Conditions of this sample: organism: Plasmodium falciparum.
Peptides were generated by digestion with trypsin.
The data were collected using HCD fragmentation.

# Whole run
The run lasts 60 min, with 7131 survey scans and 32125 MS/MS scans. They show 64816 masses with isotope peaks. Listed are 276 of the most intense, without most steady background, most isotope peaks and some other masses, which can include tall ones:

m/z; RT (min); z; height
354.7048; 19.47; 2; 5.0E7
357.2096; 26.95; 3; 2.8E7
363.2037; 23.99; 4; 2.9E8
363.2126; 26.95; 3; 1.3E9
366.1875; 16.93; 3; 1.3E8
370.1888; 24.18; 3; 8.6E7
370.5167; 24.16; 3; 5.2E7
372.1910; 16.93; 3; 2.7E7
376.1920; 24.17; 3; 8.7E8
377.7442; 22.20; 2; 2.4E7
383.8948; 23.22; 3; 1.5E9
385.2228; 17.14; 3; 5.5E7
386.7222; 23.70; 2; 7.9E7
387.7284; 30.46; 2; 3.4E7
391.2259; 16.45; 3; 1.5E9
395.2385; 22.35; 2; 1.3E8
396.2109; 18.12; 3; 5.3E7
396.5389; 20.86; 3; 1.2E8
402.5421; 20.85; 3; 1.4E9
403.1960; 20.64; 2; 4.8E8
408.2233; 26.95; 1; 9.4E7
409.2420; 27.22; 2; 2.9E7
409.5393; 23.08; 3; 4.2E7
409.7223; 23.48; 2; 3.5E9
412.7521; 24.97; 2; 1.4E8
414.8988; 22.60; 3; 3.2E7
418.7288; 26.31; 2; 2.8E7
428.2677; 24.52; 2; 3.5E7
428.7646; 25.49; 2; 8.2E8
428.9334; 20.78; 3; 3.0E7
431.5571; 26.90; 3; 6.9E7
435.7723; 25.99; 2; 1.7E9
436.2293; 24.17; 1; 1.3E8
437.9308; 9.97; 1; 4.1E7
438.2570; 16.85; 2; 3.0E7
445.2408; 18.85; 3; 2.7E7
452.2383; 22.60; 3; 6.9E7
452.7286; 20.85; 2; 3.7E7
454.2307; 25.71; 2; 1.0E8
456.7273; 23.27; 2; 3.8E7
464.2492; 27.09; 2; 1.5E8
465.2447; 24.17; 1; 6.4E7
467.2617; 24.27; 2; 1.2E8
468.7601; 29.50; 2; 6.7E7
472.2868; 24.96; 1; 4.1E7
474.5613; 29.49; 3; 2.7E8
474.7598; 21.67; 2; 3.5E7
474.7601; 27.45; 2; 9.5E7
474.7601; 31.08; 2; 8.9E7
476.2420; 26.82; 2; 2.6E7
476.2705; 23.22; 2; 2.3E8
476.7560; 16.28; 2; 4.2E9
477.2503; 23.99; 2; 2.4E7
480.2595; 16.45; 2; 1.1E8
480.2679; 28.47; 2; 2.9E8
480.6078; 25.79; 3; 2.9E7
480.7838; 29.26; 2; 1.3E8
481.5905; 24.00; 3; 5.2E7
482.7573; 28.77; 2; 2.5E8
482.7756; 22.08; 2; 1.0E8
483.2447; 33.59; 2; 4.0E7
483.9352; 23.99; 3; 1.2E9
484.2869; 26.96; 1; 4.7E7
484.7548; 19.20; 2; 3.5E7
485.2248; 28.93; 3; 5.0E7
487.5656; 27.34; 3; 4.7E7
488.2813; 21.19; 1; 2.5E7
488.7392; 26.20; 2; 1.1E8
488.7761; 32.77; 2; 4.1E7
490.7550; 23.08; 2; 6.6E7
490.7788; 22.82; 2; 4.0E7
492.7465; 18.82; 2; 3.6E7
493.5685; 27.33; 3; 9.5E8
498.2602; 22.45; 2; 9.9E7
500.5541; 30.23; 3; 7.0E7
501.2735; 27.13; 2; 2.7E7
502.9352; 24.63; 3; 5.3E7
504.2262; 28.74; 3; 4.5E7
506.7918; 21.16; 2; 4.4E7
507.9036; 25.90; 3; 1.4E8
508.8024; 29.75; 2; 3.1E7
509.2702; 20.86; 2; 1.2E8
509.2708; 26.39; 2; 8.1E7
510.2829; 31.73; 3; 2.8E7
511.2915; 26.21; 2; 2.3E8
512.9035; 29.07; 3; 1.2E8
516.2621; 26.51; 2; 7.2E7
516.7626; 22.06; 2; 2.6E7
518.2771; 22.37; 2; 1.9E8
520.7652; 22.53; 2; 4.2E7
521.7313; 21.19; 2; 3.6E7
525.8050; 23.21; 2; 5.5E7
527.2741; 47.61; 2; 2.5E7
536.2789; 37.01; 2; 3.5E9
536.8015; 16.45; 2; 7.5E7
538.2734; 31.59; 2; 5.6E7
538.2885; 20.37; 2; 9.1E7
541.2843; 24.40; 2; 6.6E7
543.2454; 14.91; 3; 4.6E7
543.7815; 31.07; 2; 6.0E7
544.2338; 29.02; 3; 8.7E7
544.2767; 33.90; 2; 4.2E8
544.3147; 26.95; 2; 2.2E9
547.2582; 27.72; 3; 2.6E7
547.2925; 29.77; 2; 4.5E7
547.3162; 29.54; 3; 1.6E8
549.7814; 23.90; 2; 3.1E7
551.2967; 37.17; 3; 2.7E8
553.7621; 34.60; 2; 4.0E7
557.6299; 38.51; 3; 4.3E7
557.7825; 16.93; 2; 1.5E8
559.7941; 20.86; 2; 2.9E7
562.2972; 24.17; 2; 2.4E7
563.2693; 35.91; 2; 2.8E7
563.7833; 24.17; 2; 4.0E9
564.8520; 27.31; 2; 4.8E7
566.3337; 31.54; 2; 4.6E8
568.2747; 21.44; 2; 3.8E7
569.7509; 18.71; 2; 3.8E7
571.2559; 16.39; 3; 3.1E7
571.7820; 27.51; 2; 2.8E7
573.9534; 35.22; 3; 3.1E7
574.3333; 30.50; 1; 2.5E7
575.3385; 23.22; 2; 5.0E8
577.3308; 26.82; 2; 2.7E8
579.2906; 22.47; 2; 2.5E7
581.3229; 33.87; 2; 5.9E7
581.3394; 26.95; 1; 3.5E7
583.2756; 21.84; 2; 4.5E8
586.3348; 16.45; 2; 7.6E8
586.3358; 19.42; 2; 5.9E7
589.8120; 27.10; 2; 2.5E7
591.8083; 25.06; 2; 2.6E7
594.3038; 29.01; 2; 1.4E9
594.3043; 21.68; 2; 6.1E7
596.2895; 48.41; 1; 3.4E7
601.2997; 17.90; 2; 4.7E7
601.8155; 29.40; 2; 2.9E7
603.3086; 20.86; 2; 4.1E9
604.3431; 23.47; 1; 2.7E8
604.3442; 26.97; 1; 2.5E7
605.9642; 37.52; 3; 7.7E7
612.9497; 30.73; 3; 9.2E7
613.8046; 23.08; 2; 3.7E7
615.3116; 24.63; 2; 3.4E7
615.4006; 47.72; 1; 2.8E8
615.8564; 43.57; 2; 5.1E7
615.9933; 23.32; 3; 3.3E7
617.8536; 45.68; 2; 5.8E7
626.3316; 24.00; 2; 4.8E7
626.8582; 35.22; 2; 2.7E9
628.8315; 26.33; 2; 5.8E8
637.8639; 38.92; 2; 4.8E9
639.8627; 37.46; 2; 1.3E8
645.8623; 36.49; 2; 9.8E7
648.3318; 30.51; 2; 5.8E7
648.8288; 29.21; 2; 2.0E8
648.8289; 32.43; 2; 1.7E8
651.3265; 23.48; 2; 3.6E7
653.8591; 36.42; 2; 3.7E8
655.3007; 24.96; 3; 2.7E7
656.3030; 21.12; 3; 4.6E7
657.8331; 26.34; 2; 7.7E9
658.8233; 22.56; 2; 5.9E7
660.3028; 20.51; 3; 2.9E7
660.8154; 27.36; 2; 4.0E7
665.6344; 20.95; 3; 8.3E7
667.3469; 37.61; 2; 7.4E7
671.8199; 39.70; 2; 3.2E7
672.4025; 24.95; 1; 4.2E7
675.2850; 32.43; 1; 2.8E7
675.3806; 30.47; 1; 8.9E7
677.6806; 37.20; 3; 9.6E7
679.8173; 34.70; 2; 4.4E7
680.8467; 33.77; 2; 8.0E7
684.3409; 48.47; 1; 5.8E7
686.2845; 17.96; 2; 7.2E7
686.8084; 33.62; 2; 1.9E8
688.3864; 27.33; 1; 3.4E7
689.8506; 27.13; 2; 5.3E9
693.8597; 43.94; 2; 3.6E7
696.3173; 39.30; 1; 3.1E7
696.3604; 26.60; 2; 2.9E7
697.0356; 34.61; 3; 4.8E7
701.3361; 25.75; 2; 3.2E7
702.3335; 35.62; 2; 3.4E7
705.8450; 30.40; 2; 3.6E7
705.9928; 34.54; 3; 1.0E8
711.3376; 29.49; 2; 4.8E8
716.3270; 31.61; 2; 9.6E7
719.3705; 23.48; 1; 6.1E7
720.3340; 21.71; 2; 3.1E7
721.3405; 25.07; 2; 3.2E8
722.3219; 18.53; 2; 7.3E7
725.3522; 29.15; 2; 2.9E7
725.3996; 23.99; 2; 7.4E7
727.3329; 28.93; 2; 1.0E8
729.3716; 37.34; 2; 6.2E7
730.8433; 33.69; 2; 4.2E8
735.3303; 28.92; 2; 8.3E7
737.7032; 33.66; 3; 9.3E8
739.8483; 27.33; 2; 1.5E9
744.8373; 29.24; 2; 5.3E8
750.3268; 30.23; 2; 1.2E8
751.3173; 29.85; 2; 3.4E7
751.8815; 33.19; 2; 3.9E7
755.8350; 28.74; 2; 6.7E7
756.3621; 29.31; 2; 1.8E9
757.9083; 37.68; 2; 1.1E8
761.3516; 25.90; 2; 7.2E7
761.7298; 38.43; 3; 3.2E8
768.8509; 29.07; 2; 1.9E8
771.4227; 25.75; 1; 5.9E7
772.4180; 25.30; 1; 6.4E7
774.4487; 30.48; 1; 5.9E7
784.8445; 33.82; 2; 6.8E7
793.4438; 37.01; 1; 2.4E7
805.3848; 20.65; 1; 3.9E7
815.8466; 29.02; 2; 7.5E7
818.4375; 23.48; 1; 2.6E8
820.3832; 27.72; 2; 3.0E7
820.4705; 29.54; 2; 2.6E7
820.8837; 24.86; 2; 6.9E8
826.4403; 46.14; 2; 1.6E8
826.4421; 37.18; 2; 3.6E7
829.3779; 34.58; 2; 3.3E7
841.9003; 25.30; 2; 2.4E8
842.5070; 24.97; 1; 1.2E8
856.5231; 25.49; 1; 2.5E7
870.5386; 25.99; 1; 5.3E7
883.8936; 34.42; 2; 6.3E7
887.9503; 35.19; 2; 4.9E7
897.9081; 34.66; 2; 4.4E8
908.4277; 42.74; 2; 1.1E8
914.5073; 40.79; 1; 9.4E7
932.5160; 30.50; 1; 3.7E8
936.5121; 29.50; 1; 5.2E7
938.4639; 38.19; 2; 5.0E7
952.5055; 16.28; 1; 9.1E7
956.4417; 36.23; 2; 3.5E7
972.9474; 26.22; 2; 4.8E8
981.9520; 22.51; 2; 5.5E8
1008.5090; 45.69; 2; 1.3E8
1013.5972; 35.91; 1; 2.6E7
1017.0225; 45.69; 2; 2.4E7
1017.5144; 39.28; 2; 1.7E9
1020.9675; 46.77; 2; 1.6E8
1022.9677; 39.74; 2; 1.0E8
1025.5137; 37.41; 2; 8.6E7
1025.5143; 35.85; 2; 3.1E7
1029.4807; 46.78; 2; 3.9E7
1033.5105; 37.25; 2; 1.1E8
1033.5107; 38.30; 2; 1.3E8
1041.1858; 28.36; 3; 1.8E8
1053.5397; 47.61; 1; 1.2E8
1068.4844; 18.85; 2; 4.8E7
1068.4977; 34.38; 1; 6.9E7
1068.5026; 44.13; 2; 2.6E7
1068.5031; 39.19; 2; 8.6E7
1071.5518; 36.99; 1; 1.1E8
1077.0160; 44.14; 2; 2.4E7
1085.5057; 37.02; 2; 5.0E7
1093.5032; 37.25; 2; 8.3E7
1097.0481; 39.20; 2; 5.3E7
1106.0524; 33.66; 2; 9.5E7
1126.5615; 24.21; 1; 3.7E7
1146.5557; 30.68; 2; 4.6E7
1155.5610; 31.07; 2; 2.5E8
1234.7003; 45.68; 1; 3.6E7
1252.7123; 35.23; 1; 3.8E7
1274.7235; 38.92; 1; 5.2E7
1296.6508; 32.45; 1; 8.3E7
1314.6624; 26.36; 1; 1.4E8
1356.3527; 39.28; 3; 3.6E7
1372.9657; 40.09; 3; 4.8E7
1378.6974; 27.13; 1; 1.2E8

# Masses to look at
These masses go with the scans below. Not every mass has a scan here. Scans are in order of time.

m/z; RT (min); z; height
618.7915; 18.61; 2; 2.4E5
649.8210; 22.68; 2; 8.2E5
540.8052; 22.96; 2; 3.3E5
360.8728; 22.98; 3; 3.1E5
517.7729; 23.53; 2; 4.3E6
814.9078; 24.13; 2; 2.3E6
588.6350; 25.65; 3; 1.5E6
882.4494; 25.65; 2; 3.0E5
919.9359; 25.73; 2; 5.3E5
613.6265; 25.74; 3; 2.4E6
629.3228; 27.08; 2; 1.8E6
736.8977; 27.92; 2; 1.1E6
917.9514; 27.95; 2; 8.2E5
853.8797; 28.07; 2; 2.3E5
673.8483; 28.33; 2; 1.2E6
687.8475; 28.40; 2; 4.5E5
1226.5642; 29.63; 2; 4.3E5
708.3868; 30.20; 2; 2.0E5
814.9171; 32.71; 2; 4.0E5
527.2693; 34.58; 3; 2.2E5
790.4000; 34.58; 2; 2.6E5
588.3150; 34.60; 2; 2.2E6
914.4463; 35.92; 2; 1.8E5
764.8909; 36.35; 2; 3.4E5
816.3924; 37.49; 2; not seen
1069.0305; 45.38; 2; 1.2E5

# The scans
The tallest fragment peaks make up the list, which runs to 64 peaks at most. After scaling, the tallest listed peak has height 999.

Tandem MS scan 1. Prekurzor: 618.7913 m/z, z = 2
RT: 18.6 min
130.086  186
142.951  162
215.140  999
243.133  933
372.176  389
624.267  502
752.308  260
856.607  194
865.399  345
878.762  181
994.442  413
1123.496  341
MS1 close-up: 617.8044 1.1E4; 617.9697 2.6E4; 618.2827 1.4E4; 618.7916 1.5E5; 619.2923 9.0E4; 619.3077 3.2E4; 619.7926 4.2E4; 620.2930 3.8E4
Proposed peptide: IEELQTSC[Carbamidomethyl]EK
Estimated confidence: 90%
What each peak is: y1-17 = 130.086 | a2 = 215.140 | b2 = 243.133 | b3 = 372.176 | y5 = 624.267 | y7 = 865.399 | y8 = 994.442 | y9 = 1123.496

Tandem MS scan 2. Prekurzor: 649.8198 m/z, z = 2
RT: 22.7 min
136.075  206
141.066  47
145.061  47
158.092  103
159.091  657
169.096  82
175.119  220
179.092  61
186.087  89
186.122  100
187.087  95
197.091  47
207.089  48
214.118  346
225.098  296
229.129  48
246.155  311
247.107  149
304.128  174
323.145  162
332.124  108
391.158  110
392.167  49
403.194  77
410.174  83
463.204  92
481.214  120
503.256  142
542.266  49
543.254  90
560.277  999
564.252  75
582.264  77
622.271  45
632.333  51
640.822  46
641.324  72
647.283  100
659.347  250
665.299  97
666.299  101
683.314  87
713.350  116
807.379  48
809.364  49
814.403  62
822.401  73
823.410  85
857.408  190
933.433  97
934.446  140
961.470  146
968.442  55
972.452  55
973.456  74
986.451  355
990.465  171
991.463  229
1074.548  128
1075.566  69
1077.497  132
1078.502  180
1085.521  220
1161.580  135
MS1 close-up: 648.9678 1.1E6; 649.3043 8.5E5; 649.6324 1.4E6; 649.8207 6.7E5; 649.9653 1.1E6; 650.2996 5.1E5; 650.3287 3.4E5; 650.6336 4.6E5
Proposed peptide: VNVED[Dehydrated]AGGETLGR
Estimated confidence: 35%
Lower-ranked matches: something unlisted (prob. 65%)
What each peak is: y1-17 = 158.092 | y1 = 175.119 | a2 = 186.122 | b2-17 = 197.091 | b2 = 214.118 | y6 = 632.333 | y9 = 857.408 | y10-18 = 968.442 | y10 = 986.451 | y11 = 1085.521

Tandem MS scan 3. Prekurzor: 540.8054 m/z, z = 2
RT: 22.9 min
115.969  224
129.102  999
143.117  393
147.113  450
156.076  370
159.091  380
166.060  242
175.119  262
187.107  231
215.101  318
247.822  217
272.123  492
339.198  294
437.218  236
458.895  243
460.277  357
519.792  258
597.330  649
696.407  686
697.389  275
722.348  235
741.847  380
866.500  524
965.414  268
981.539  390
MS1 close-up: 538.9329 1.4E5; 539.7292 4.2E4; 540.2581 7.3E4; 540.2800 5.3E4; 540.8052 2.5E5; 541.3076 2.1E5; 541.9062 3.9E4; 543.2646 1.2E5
Proposed peptide: VDGIVHEALK
Estimated confidence: 99%
What each peak is: y1-18 = 129.102 | y1 = 147.113 | a2 = 187.107 | b2 = 215.101 | b3 = 272.123 | y4 = 460.277 | y5 = 597.330 | y6 = 696.407 | y8 = 866.500 | y9 = 981.539

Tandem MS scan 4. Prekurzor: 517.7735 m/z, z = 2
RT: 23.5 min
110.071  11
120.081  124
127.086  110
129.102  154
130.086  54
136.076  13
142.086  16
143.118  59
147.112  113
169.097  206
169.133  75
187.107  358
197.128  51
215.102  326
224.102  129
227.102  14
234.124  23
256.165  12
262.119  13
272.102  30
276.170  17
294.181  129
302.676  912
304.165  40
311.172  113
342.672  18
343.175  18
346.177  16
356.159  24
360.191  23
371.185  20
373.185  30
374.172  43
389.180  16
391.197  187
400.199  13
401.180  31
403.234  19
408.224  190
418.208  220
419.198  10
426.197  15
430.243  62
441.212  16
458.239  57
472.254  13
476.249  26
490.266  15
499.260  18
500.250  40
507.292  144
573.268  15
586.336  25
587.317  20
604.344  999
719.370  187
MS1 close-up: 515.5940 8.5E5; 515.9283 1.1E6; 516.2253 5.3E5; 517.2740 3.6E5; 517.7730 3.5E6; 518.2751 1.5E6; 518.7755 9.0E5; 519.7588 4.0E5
Proposed peptide: KDFVHNFK
Estimated confidence: 98%
What each peak is: imm(H) = 110.071 | imm(F) = 120.081 | y1-18 = 129.102 | y1-17 = 130.086 | y1 = 147.112 | b2-17 = 227.102 | y2-18 = 276.170 | y2 = 294.181 | b6^2 = 371.185 | b3-18 = 373.185 | b3-17 = 374.172 | b3 = 391.197 | y3 = 408.224 | b4-18 = 472.254 | b4 = 490.266

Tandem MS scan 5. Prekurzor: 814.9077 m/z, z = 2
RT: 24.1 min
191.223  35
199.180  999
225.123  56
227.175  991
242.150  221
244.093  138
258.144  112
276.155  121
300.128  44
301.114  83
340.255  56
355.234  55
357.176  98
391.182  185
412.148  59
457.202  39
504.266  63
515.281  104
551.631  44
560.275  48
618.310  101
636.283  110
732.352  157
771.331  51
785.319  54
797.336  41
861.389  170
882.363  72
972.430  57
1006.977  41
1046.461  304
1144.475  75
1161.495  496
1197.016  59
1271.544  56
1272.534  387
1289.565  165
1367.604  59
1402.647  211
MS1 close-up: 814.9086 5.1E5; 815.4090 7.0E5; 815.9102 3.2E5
Proposed peptide: IIIQDGQENNLDEK
Estimated confidence: 99%
What each peak is: a2 = 199.180 | b2 = 227.175 | internal-IQ = 242.150 | internal-QD = 244.093 | y2-18 = 258.144 | y2 = 276.155 | internal-QDG = 301.114 | b3 = 340.255 | internal-IIQ = 355.234 | internal-IQD = 357.176 | y3 = 391.182 | internal-NNLD = 457.202 | y4 = 504.266 | y5 = 618.310 | y11-18^2 = 636.283 | y6 = 732.352 | y7 = 861.389 | y8-17 = 972.430 | y9 = 1046.461 | y10-17 = 1144.475 | y10 = 1161.495 | y11-18 = 1271.544 | y11-17 = 1272.534 | y11 = 1289.565 | y12 = 1402.647

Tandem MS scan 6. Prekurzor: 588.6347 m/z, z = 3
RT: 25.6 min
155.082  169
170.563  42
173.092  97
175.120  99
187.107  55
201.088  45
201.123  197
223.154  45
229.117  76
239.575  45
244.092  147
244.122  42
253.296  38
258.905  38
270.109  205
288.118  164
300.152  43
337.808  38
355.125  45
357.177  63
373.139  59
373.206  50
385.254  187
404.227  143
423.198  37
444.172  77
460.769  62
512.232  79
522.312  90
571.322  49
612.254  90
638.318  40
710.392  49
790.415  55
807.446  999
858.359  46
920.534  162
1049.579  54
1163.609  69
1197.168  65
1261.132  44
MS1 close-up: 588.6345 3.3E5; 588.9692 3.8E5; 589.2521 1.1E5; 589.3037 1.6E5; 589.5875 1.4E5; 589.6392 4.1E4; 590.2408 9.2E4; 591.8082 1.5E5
Proposed peptide: ATDIAENELPSTHPIR
Estimated confidence: 99%
What each peak is: b2-18 = 155.082 | b2 = 173.092 | y1 = 175.120 | internal-AE = 201.088 | internal-DI-28 = 201.123 | internal-DI = 229.117 | internal-EN = 244.092 | b3-18 = 270.109 | b3 = 288.118 | internal-NEL = 357.177 | y3 = 385.254 | y7^2 = 404.227 | internal-PSTH = 423.198 | internal-AENE = 444.172 | y8^2 = 460.769 | y4 = 522.312 | y11-17^2 = 638.318 | y6 = 710.392 | y7-17 = 790.415 | y7 = 807.446 | y8 = 920.534 | y9 = 1049.579 | y10 = 1163.609

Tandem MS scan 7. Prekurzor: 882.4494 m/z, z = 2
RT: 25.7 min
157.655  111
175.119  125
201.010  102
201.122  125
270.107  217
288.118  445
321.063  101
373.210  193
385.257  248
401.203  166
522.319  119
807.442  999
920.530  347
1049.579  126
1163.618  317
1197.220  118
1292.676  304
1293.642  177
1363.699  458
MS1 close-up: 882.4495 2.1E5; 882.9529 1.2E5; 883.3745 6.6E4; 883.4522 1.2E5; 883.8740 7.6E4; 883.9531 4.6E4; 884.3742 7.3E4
The same neutral mass as scan 6, at another charge and at about the same time. Recurring here: that scan's b3, y1, y3, y4, y7, y8, y9 and y10.
Proposed peptide: ATDIAENELPSTHPIR
Estimated confidence: 99%
What each peak is: y1 = 175.119 | b3-18 = 270.107 | b3 = 288.118 | a4 = 373.210 | y3 = 385.257 | b4 = 401.203 | y4 = 522.319 | y7 = 807.442 | y8 = 920.530 | y9 = 1049.579 | y10 = 1163.618 | y11 = 1292.676 | y12 = 1363.699

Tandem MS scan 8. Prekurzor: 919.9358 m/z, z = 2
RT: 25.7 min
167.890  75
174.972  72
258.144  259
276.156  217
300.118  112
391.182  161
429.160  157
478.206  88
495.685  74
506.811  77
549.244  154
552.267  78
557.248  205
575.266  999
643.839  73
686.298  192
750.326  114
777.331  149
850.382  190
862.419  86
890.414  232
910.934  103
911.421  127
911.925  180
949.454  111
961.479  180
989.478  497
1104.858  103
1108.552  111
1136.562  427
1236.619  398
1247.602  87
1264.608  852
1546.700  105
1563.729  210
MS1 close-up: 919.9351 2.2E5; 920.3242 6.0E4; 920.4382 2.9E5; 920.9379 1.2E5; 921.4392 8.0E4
Proposed peptide: NRYDNNLVFQPSDEK
Estimated confidence: 99%
What each peak is: y2-18 = 258.144 | y2 = 276.156 | internal-PSD = 300.118 | y3 = 391.182 | internal-PSDE = 429.160 | y4 = 478.206 | b4 = 549.244 | y5-18 = 557.248 | y5 = 575.266 | y6-17 = 686.298 | b6 = 777.331 | y7 = 850.382 | a7 = 862.419 | b7 = 890.414 | parent-18^2 = 910.934 | parent-17^2 = 911.421 | parent-17^2 iso1 = 911.925 | y8 = 949.454 | b8 = 989.478 | a9 = 1108.552 | b9 = 1136.562 | a10 = 1236.619 | b10-17 = 1247.602 | b10 = 1264.608 | b13-17 = 1546.700 | b13 = 1563.729

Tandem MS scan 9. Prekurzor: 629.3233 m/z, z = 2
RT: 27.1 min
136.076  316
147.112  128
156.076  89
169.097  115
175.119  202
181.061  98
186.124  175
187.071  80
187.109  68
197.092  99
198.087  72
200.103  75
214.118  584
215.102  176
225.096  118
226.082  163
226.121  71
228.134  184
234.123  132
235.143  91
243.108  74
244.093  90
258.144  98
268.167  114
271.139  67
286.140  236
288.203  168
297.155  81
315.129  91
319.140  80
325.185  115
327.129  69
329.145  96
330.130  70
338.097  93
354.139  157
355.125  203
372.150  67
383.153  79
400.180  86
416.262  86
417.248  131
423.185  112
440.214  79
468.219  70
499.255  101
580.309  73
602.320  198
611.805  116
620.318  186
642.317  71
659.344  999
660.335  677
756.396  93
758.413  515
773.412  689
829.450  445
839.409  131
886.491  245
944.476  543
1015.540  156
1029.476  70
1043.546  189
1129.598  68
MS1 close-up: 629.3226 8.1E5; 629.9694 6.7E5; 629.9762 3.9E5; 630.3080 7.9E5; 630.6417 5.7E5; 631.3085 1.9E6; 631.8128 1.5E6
Proposed peptide: QNEILNEELR
Estimated confidence: 99%
What each peak is: y1 = 175.119 | b2-18 = 225.096 | b2-17 = 226.082 | b2 = 243.108 | y2 = 288.203 | b3-18 = 354.139 | b3-17 = 355.125 | b3 = 372.150 | y3 = 417.248 | b5-18 = 580.309 | parent-18^2 = 620.318 | y5-18 = 642.317 | y5 = 660.335 | y6-17 = 756.396 | y6 = 773.412 | y7 = 886.491 | y8 = 1015.540 | y9 = 1129.598
Probable second peptide in the scan: VNVDAVGGEALGR/2 at m/z 628.83, with b2 = 214.118 | y4 = 416.262 | y7 = 659.344 | y8 = 758.413 | y9 = 829.450 | y10 = 944.476 | y11 = 1043.546

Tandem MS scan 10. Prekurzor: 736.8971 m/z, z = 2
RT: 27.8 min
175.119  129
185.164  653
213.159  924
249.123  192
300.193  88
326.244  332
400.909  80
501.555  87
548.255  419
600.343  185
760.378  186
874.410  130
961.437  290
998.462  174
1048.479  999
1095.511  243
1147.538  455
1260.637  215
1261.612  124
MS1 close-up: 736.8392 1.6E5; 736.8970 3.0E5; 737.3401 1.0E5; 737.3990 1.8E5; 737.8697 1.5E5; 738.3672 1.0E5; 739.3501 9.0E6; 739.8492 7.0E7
Proposed peptide: LVIVSSNC[Carbamidomethyl]PSIQR
Estimated confidence: 99%
What each peak is: y1 = 175.119 | a2 = 185.164 | b2 = 213.159 | internal-IVS = 300.193 | b3 = 326.244 | y5 = 600.343 | y6 = 760.378 | y7 = 874.410 | y8 = 961.437 | y9 = 1048.479 | y10 = 1147.538 | y11 = 1260.637

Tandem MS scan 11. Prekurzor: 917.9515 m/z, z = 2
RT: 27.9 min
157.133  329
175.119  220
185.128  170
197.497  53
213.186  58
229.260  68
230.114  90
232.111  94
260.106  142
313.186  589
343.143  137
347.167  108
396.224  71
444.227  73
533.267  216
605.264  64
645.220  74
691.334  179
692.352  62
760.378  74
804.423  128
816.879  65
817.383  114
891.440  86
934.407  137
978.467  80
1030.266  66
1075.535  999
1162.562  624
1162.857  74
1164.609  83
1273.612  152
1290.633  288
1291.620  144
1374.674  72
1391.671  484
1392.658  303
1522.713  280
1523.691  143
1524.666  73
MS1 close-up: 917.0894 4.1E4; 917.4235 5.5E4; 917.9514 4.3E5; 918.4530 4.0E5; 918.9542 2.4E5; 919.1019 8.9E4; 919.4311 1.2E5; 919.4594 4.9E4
Proposed peptide: AIQMTQSPSSLSASVGDR
Estimated confidence: 99%
What each peak is: a2 = 157.133 | y1 = 175.119 | b2 = 185.128 | internal-TQ = 230.114 | internal-QM-28 = 232.111 | internal-QM = 260.106 | b3 = 313.186 | y3 = 347.167 | b4 = 444.227 | y5 = 533.267 | y7 = 691.334 | y8 = 804.423 | y16-18^2 = 816.879 | y16-17^2 = 817.383 | y9 = 891.440 | y11 = 1075.535 | y12 = 1162.562 | y13-17 = 1273.612 | y13 = 1290.633 | y14 = 1391.671 | y15 = 1522.713

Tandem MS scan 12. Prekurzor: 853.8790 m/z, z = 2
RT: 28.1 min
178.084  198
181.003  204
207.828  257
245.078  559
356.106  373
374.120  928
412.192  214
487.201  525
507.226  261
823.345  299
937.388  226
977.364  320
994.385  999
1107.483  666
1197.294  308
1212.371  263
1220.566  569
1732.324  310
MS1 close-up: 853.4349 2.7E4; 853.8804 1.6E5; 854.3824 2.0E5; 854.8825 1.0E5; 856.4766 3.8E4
Proposed peptide: EDEILLGNSNDDNMK
Estimated confidence: 90%
What each peak is: b2 = 245.078 | b3-18 = 356.106 | b3 = 374.120 | b4 = 487.201 | y4 = 507.226 | y9-17 = 977.364 | y9 = 994.385 | y10 = 1107.483 | y11 = 1220.566

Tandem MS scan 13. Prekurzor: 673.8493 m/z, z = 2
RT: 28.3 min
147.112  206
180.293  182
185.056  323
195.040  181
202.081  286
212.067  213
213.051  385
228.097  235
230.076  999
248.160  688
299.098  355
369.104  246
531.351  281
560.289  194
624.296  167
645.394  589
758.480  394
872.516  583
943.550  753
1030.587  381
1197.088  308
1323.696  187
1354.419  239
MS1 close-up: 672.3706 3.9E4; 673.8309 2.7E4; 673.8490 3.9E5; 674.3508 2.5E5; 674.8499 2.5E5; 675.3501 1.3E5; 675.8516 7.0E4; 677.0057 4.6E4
Proposed peptide: DNSSANLNGLITK
Estimated confidence: 99%
What each peak is: y1 = 147.112 | a2 = 202.081 | b2-18 = 212.067 | b2-17 = 213.051 | b2 = 230.076 | y2 = 248.160 | b3-18 = 299.098 | y5 = 531.351 | y6 = 645.394 | y7 = 758.480 | y8 = 872.516 | y9 = 943.550 | y10 = 1030.587

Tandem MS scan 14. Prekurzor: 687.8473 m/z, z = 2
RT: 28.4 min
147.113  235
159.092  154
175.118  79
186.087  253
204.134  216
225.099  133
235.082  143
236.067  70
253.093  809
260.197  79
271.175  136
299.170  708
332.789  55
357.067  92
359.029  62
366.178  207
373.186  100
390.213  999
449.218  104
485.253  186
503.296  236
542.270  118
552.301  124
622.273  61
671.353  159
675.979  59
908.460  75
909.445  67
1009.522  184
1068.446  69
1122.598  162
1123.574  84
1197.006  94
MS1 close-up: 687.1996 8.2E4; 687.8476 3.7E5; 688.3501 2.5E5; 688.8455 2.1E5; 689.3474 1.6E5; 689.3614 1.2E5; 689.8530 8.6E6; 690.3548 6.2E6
Proposed peptide: DHITLQDYEIK
Estimated confidence: 99%
What each peak is: y1 = 147.113 | a2 = 225.099 | b2-18 = 235.082 | b2 = 253.093 | y2 = 260.197 | b3 = 366.178 | b4-18 = 449.218 | y4 = 552.301 | y7 = 908.460 | y8 = 1009.522 | y9 = 1122.598

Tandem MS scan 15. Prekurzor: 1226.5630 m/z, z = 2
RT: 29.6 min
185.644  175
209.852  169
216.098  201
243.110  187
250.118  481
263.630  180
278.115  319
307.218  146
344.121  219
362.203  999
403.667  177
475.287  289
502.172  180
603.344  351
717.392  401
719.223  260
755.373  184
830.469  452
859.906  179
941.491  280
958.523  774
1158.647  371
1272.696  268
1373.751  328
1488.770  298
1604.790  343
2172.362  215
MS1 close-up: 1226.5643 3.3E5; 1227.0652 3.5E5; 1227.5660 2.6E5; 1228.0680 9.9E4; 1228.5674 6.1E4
Proposed peptide: NYDNNDLDDTNSIQLNQISQK
Estimated confidence: 99%
What each peak is: internal-TN = 216.098 | internal-NQ = 243.110 | a2 = 250.118 | b2 = 278.115 | internal-DNN = 344.121 | y3 = 362.203 | y4 = 475.287 | y5 = 603.344 | y6 = 717.392 | b6-17 = 719.223 | y7 = 830.469 | y8-17 = 941.491 | y8 = 958.523 | y10 = 1158.647 | y11 = 1272.696 | y12 = 1373.751 | y13 = 1488.770

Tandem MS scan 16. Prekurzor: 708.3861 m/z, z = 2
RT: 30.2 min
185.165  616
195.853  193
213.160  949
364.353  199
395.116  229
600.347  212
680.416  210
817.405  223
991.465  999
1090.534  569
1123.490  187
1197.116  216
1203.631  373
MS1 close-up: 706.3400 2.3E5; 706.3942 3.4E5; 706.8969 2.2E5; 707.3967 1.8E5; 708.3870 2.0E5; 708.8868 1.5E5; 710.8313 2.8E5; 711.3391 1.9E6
Relative to scan 10, this peptide measures about 57.02 Da lighter. Shared peaks include that scan's b2 and y5. Moved by the same mass: scan 10's y7 to 817.405, y9 to 991.465, y10 to 1090.534.
Proposed peptide: LVIVSSNCPSIQR
Estimated confidence: 90%
What each peak is: a2 = 185.165 | b2 = 213.160 | y5 = 600.347 | y7 = 817.405 | y9 = 991.465 | y10 = 1090.534

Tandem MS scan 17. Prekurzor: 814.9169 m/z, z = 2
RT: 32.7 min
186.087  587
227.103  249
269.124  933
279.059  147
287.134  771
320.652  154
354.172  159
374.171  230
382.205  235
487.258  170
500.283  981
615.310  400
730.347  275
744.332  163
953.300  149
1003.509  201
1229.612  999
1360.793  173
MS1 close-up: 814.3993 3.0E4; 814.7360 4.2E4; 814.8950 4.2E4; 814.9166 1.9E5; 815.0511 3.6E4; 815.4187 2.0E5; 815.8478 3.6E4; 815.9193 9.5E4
Proposed peptide: GQTLPEFIQDPNAAK
Estimated confidence: 90%
What each peak is: b2 = 186.087 | internal-PE = 227.103 | b3-18 = 269.124 | b3 = 287.134 | internal-PEF = 374.171 | b4-18 = 382.205 | internal-LPEF = 487.258 | y5 = 500.283 | y6 = 615.310 | y9 = 1003.509 | y11 = 1229.612

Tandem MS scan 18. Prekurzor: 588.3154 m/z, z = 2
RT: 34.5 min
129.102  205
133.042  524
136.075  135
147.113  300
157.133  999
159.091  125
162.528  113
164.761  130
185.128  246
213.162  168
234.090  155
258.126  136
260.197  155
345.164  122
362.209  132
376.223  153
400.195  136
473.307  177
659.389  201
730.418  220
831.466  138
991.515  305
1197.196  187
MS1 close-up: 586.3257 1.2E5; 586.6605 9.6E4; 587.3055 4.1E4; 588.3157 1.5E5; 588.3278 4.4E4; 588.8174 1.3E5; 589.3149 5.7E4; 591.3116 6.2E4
Proposed peptide: AIC[Carbamidomethyl]TAWNVLK
Estimated confidence: 99%
What each peak is: y1-18 = 129.102 | imm(C(cam)) = 133.042 | y1 = 147.113 | a2 = 157.133 | imm(W) = 159.091 | b2 = 185.128 | internal-VL = 213.162 | internal-AW = 258.126 | y2 = 260.197 | b3 = 345.164 | internal-WNV = 400.195 | y4 = 473.307 | y5 = 659.389 | y6 = 730.418 | y7 = 831.466 | y8 = 991.515

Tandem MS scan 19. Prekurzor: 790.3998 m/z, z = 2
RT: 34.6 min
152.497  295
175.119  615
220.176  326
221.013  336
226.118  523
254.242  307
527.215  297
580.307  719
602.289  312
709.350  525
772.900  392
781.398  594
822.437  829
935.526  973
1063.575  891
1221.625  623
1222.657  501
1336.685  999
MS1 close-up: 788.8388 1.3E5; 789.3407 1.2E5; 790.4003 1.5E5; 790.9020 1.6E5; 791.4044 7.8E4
Proposed peptide: DKDGTQIIEYLER
Estimated confidence: 99%
What each peak is: y1 = 175.119 | b2-18 = 226.118 | y4 = 580.307 | y5 = 709.350 | parent-18^2 = 781.398 | y6 = 822.437 | y7 = 935.526 | y8 = 1063.575 | y10 = 1221.625 | y11 = 1336.685

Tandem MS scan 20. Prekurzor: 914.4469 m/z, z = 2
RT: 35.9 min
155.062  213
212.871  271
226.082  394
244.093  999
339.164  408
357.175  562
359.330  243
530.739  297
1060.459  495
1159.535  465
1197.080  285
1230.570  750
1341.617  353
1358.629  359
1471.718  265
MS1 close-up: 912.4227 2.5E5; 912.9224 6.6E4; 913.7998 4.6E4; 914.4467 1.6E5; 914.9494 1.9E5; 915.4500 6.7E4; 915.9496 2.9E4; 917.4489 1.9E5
Proposed peptide: ENIIQAVYNNSTGNYK
Estimated confidence: 90%
What each peak is: b2-18 = 226.082 | b2 = 244.093 | b3-18 = 339.164 | b3 = 357.175 | y9^2 = 530.739 | y9 = 1060.459 | y10 = 1159.535 | y11 = 1230.570 | y12-17 = 1341.617 | y12 = 1358.629 | y13 = 1471.718

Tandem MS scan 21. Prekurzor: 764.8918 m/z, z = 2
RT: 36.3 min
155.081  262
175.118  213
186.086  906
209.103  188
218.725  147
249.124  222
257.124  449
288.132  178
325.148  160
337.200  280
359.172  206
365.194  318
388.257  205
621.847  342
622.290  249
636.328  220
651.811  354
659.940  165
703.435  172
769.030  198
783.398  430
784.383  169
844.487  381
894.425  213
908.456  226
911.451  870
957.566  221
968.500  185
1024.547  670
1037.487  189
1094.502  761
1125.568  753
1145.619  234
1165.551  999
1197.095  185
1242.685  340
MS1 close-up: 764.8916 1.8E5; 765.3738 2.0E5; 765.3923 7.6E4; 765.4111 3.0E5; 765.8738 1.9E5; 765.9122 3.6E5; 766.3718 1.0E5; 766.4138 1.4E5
Proposed peptide: ANAFTIQFSSSLSR
Estimated confidence: 99%
What each peak is: y1 = 175.118 | b2 = 186.086 | b3 = 257.124 | y6 = 636.328 | y7 = 783.398 | y8-17 = 894.425 | y8 = 911.451 | y9 = 1024.547 | y10 = 1125.568

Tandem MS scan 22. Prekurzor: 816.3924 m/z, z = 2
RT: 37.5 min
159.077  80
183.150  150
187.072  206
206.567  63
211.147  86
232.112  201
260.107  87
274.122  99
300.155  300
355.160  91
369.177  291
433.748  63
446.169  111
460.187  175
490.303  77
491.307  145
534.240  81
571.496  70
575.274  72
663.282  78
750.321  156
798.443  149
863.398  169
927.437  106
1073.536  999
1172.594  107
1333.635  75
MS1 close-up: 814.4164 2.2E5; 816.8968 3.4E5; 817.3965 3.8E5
Proposed peptide: DAIC[Carbamidomethyl]VPILSEEEEK
Estimated confidence: 99%
What each peak is: a2 = 159.077 | b2 = 187.072 | internal-C[Carbamidomethyl]V-28 = 232.112 | internal-C[Carbamidomethyl]V = 260.107 | internal-IC[Carbamidomethyl] = 274.122 | b3 = 300.155 | b4 = 460.187 | y4 = 534.240 | y5 = 663.282 | y6 = 750.321 | y7 = 863.398 | y9 = 1073.536 | y10 = 1172.594

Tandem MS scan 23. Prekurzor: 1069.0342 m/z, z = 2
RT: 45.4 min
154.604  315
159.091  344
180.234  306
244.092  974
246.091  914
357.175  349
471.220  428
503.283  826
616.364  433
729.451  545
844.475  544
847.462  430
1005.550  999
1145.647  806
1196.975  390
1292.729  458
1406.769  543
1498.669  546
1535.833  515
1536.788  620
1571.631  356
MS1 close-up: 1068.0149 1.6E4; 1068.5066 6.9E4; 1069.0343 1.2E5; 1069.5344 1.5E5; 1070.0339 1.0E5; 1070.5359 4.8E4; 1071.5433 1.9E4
Proposed peptide: MNENLENFSTIDLLNELK
Estimated confidence: 90%
What each peak is: internal-NE = 244.092 | b2 = 246.091 | internal-ENL = 357.175 | internal-NENL = 471.220 | y4 = 503.283 | y5 = 616.364 | y6 = 729.451 | y7 = 844.475 | y10 = 1145.647 | y11 = 1292.729 | y12 = 1406.769

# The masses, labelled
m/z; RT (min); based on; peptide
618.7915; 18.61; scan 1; IEELQTSC[Carbamidomethyl]EK
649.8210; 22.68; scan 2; VNVED[Dehydrated]AGGETLGR (only a guess)
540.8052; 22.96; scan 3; VDGIVHEALK
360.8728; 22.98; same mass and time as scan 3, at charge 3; VDGIVHEALK
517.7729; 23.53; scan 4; KDFVHNFK
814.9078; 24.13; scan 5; IIIQDGQENNLDEK
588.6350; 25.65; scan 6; ATDIAENELPSTHPIR
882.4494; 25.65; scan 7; ATDIAENELPSTHPIR
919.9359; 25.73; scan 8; NRYDNNLVFQPSDEK
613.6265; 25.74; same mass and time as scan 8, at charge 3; NRYDNNLVFQPSDEK
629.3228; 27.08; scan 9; QNEILNEELR
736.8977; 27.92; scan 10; LVIVSSNC[Carbamidomethyl]PSIQR
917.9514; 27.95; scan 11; AIQMTQSPSSLSASVGDR
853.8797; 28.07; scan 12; EDEILLGNSNDDNMK
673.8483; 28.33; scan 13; DNSSANLNGLITK
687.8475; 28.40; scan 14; DHITLQDYEIK
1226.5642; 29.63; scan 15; NYDNNDLDDTNSIQLNQISQK
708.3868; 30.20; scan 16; LVIVSSNCPSIQR
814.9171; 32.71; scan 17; GQTLPEFIQDPNAAK
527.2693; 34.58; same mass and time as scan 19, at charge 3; DKDGTQIIEYLER
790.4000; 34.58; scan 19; DKDGTQIIEYLER
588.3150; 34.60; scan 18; AIC[Carbamidomethyl]TAWNVLK
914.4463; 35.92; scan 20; ENIIQAVYNNSTGNYK
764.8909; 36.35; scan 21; ANAFTIQFSSSLSR
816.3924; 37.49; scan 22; DAIC[Carbamidomethyl]VPILSEEEEK
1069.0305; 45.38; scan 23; MNENLENFSTIDLLNELK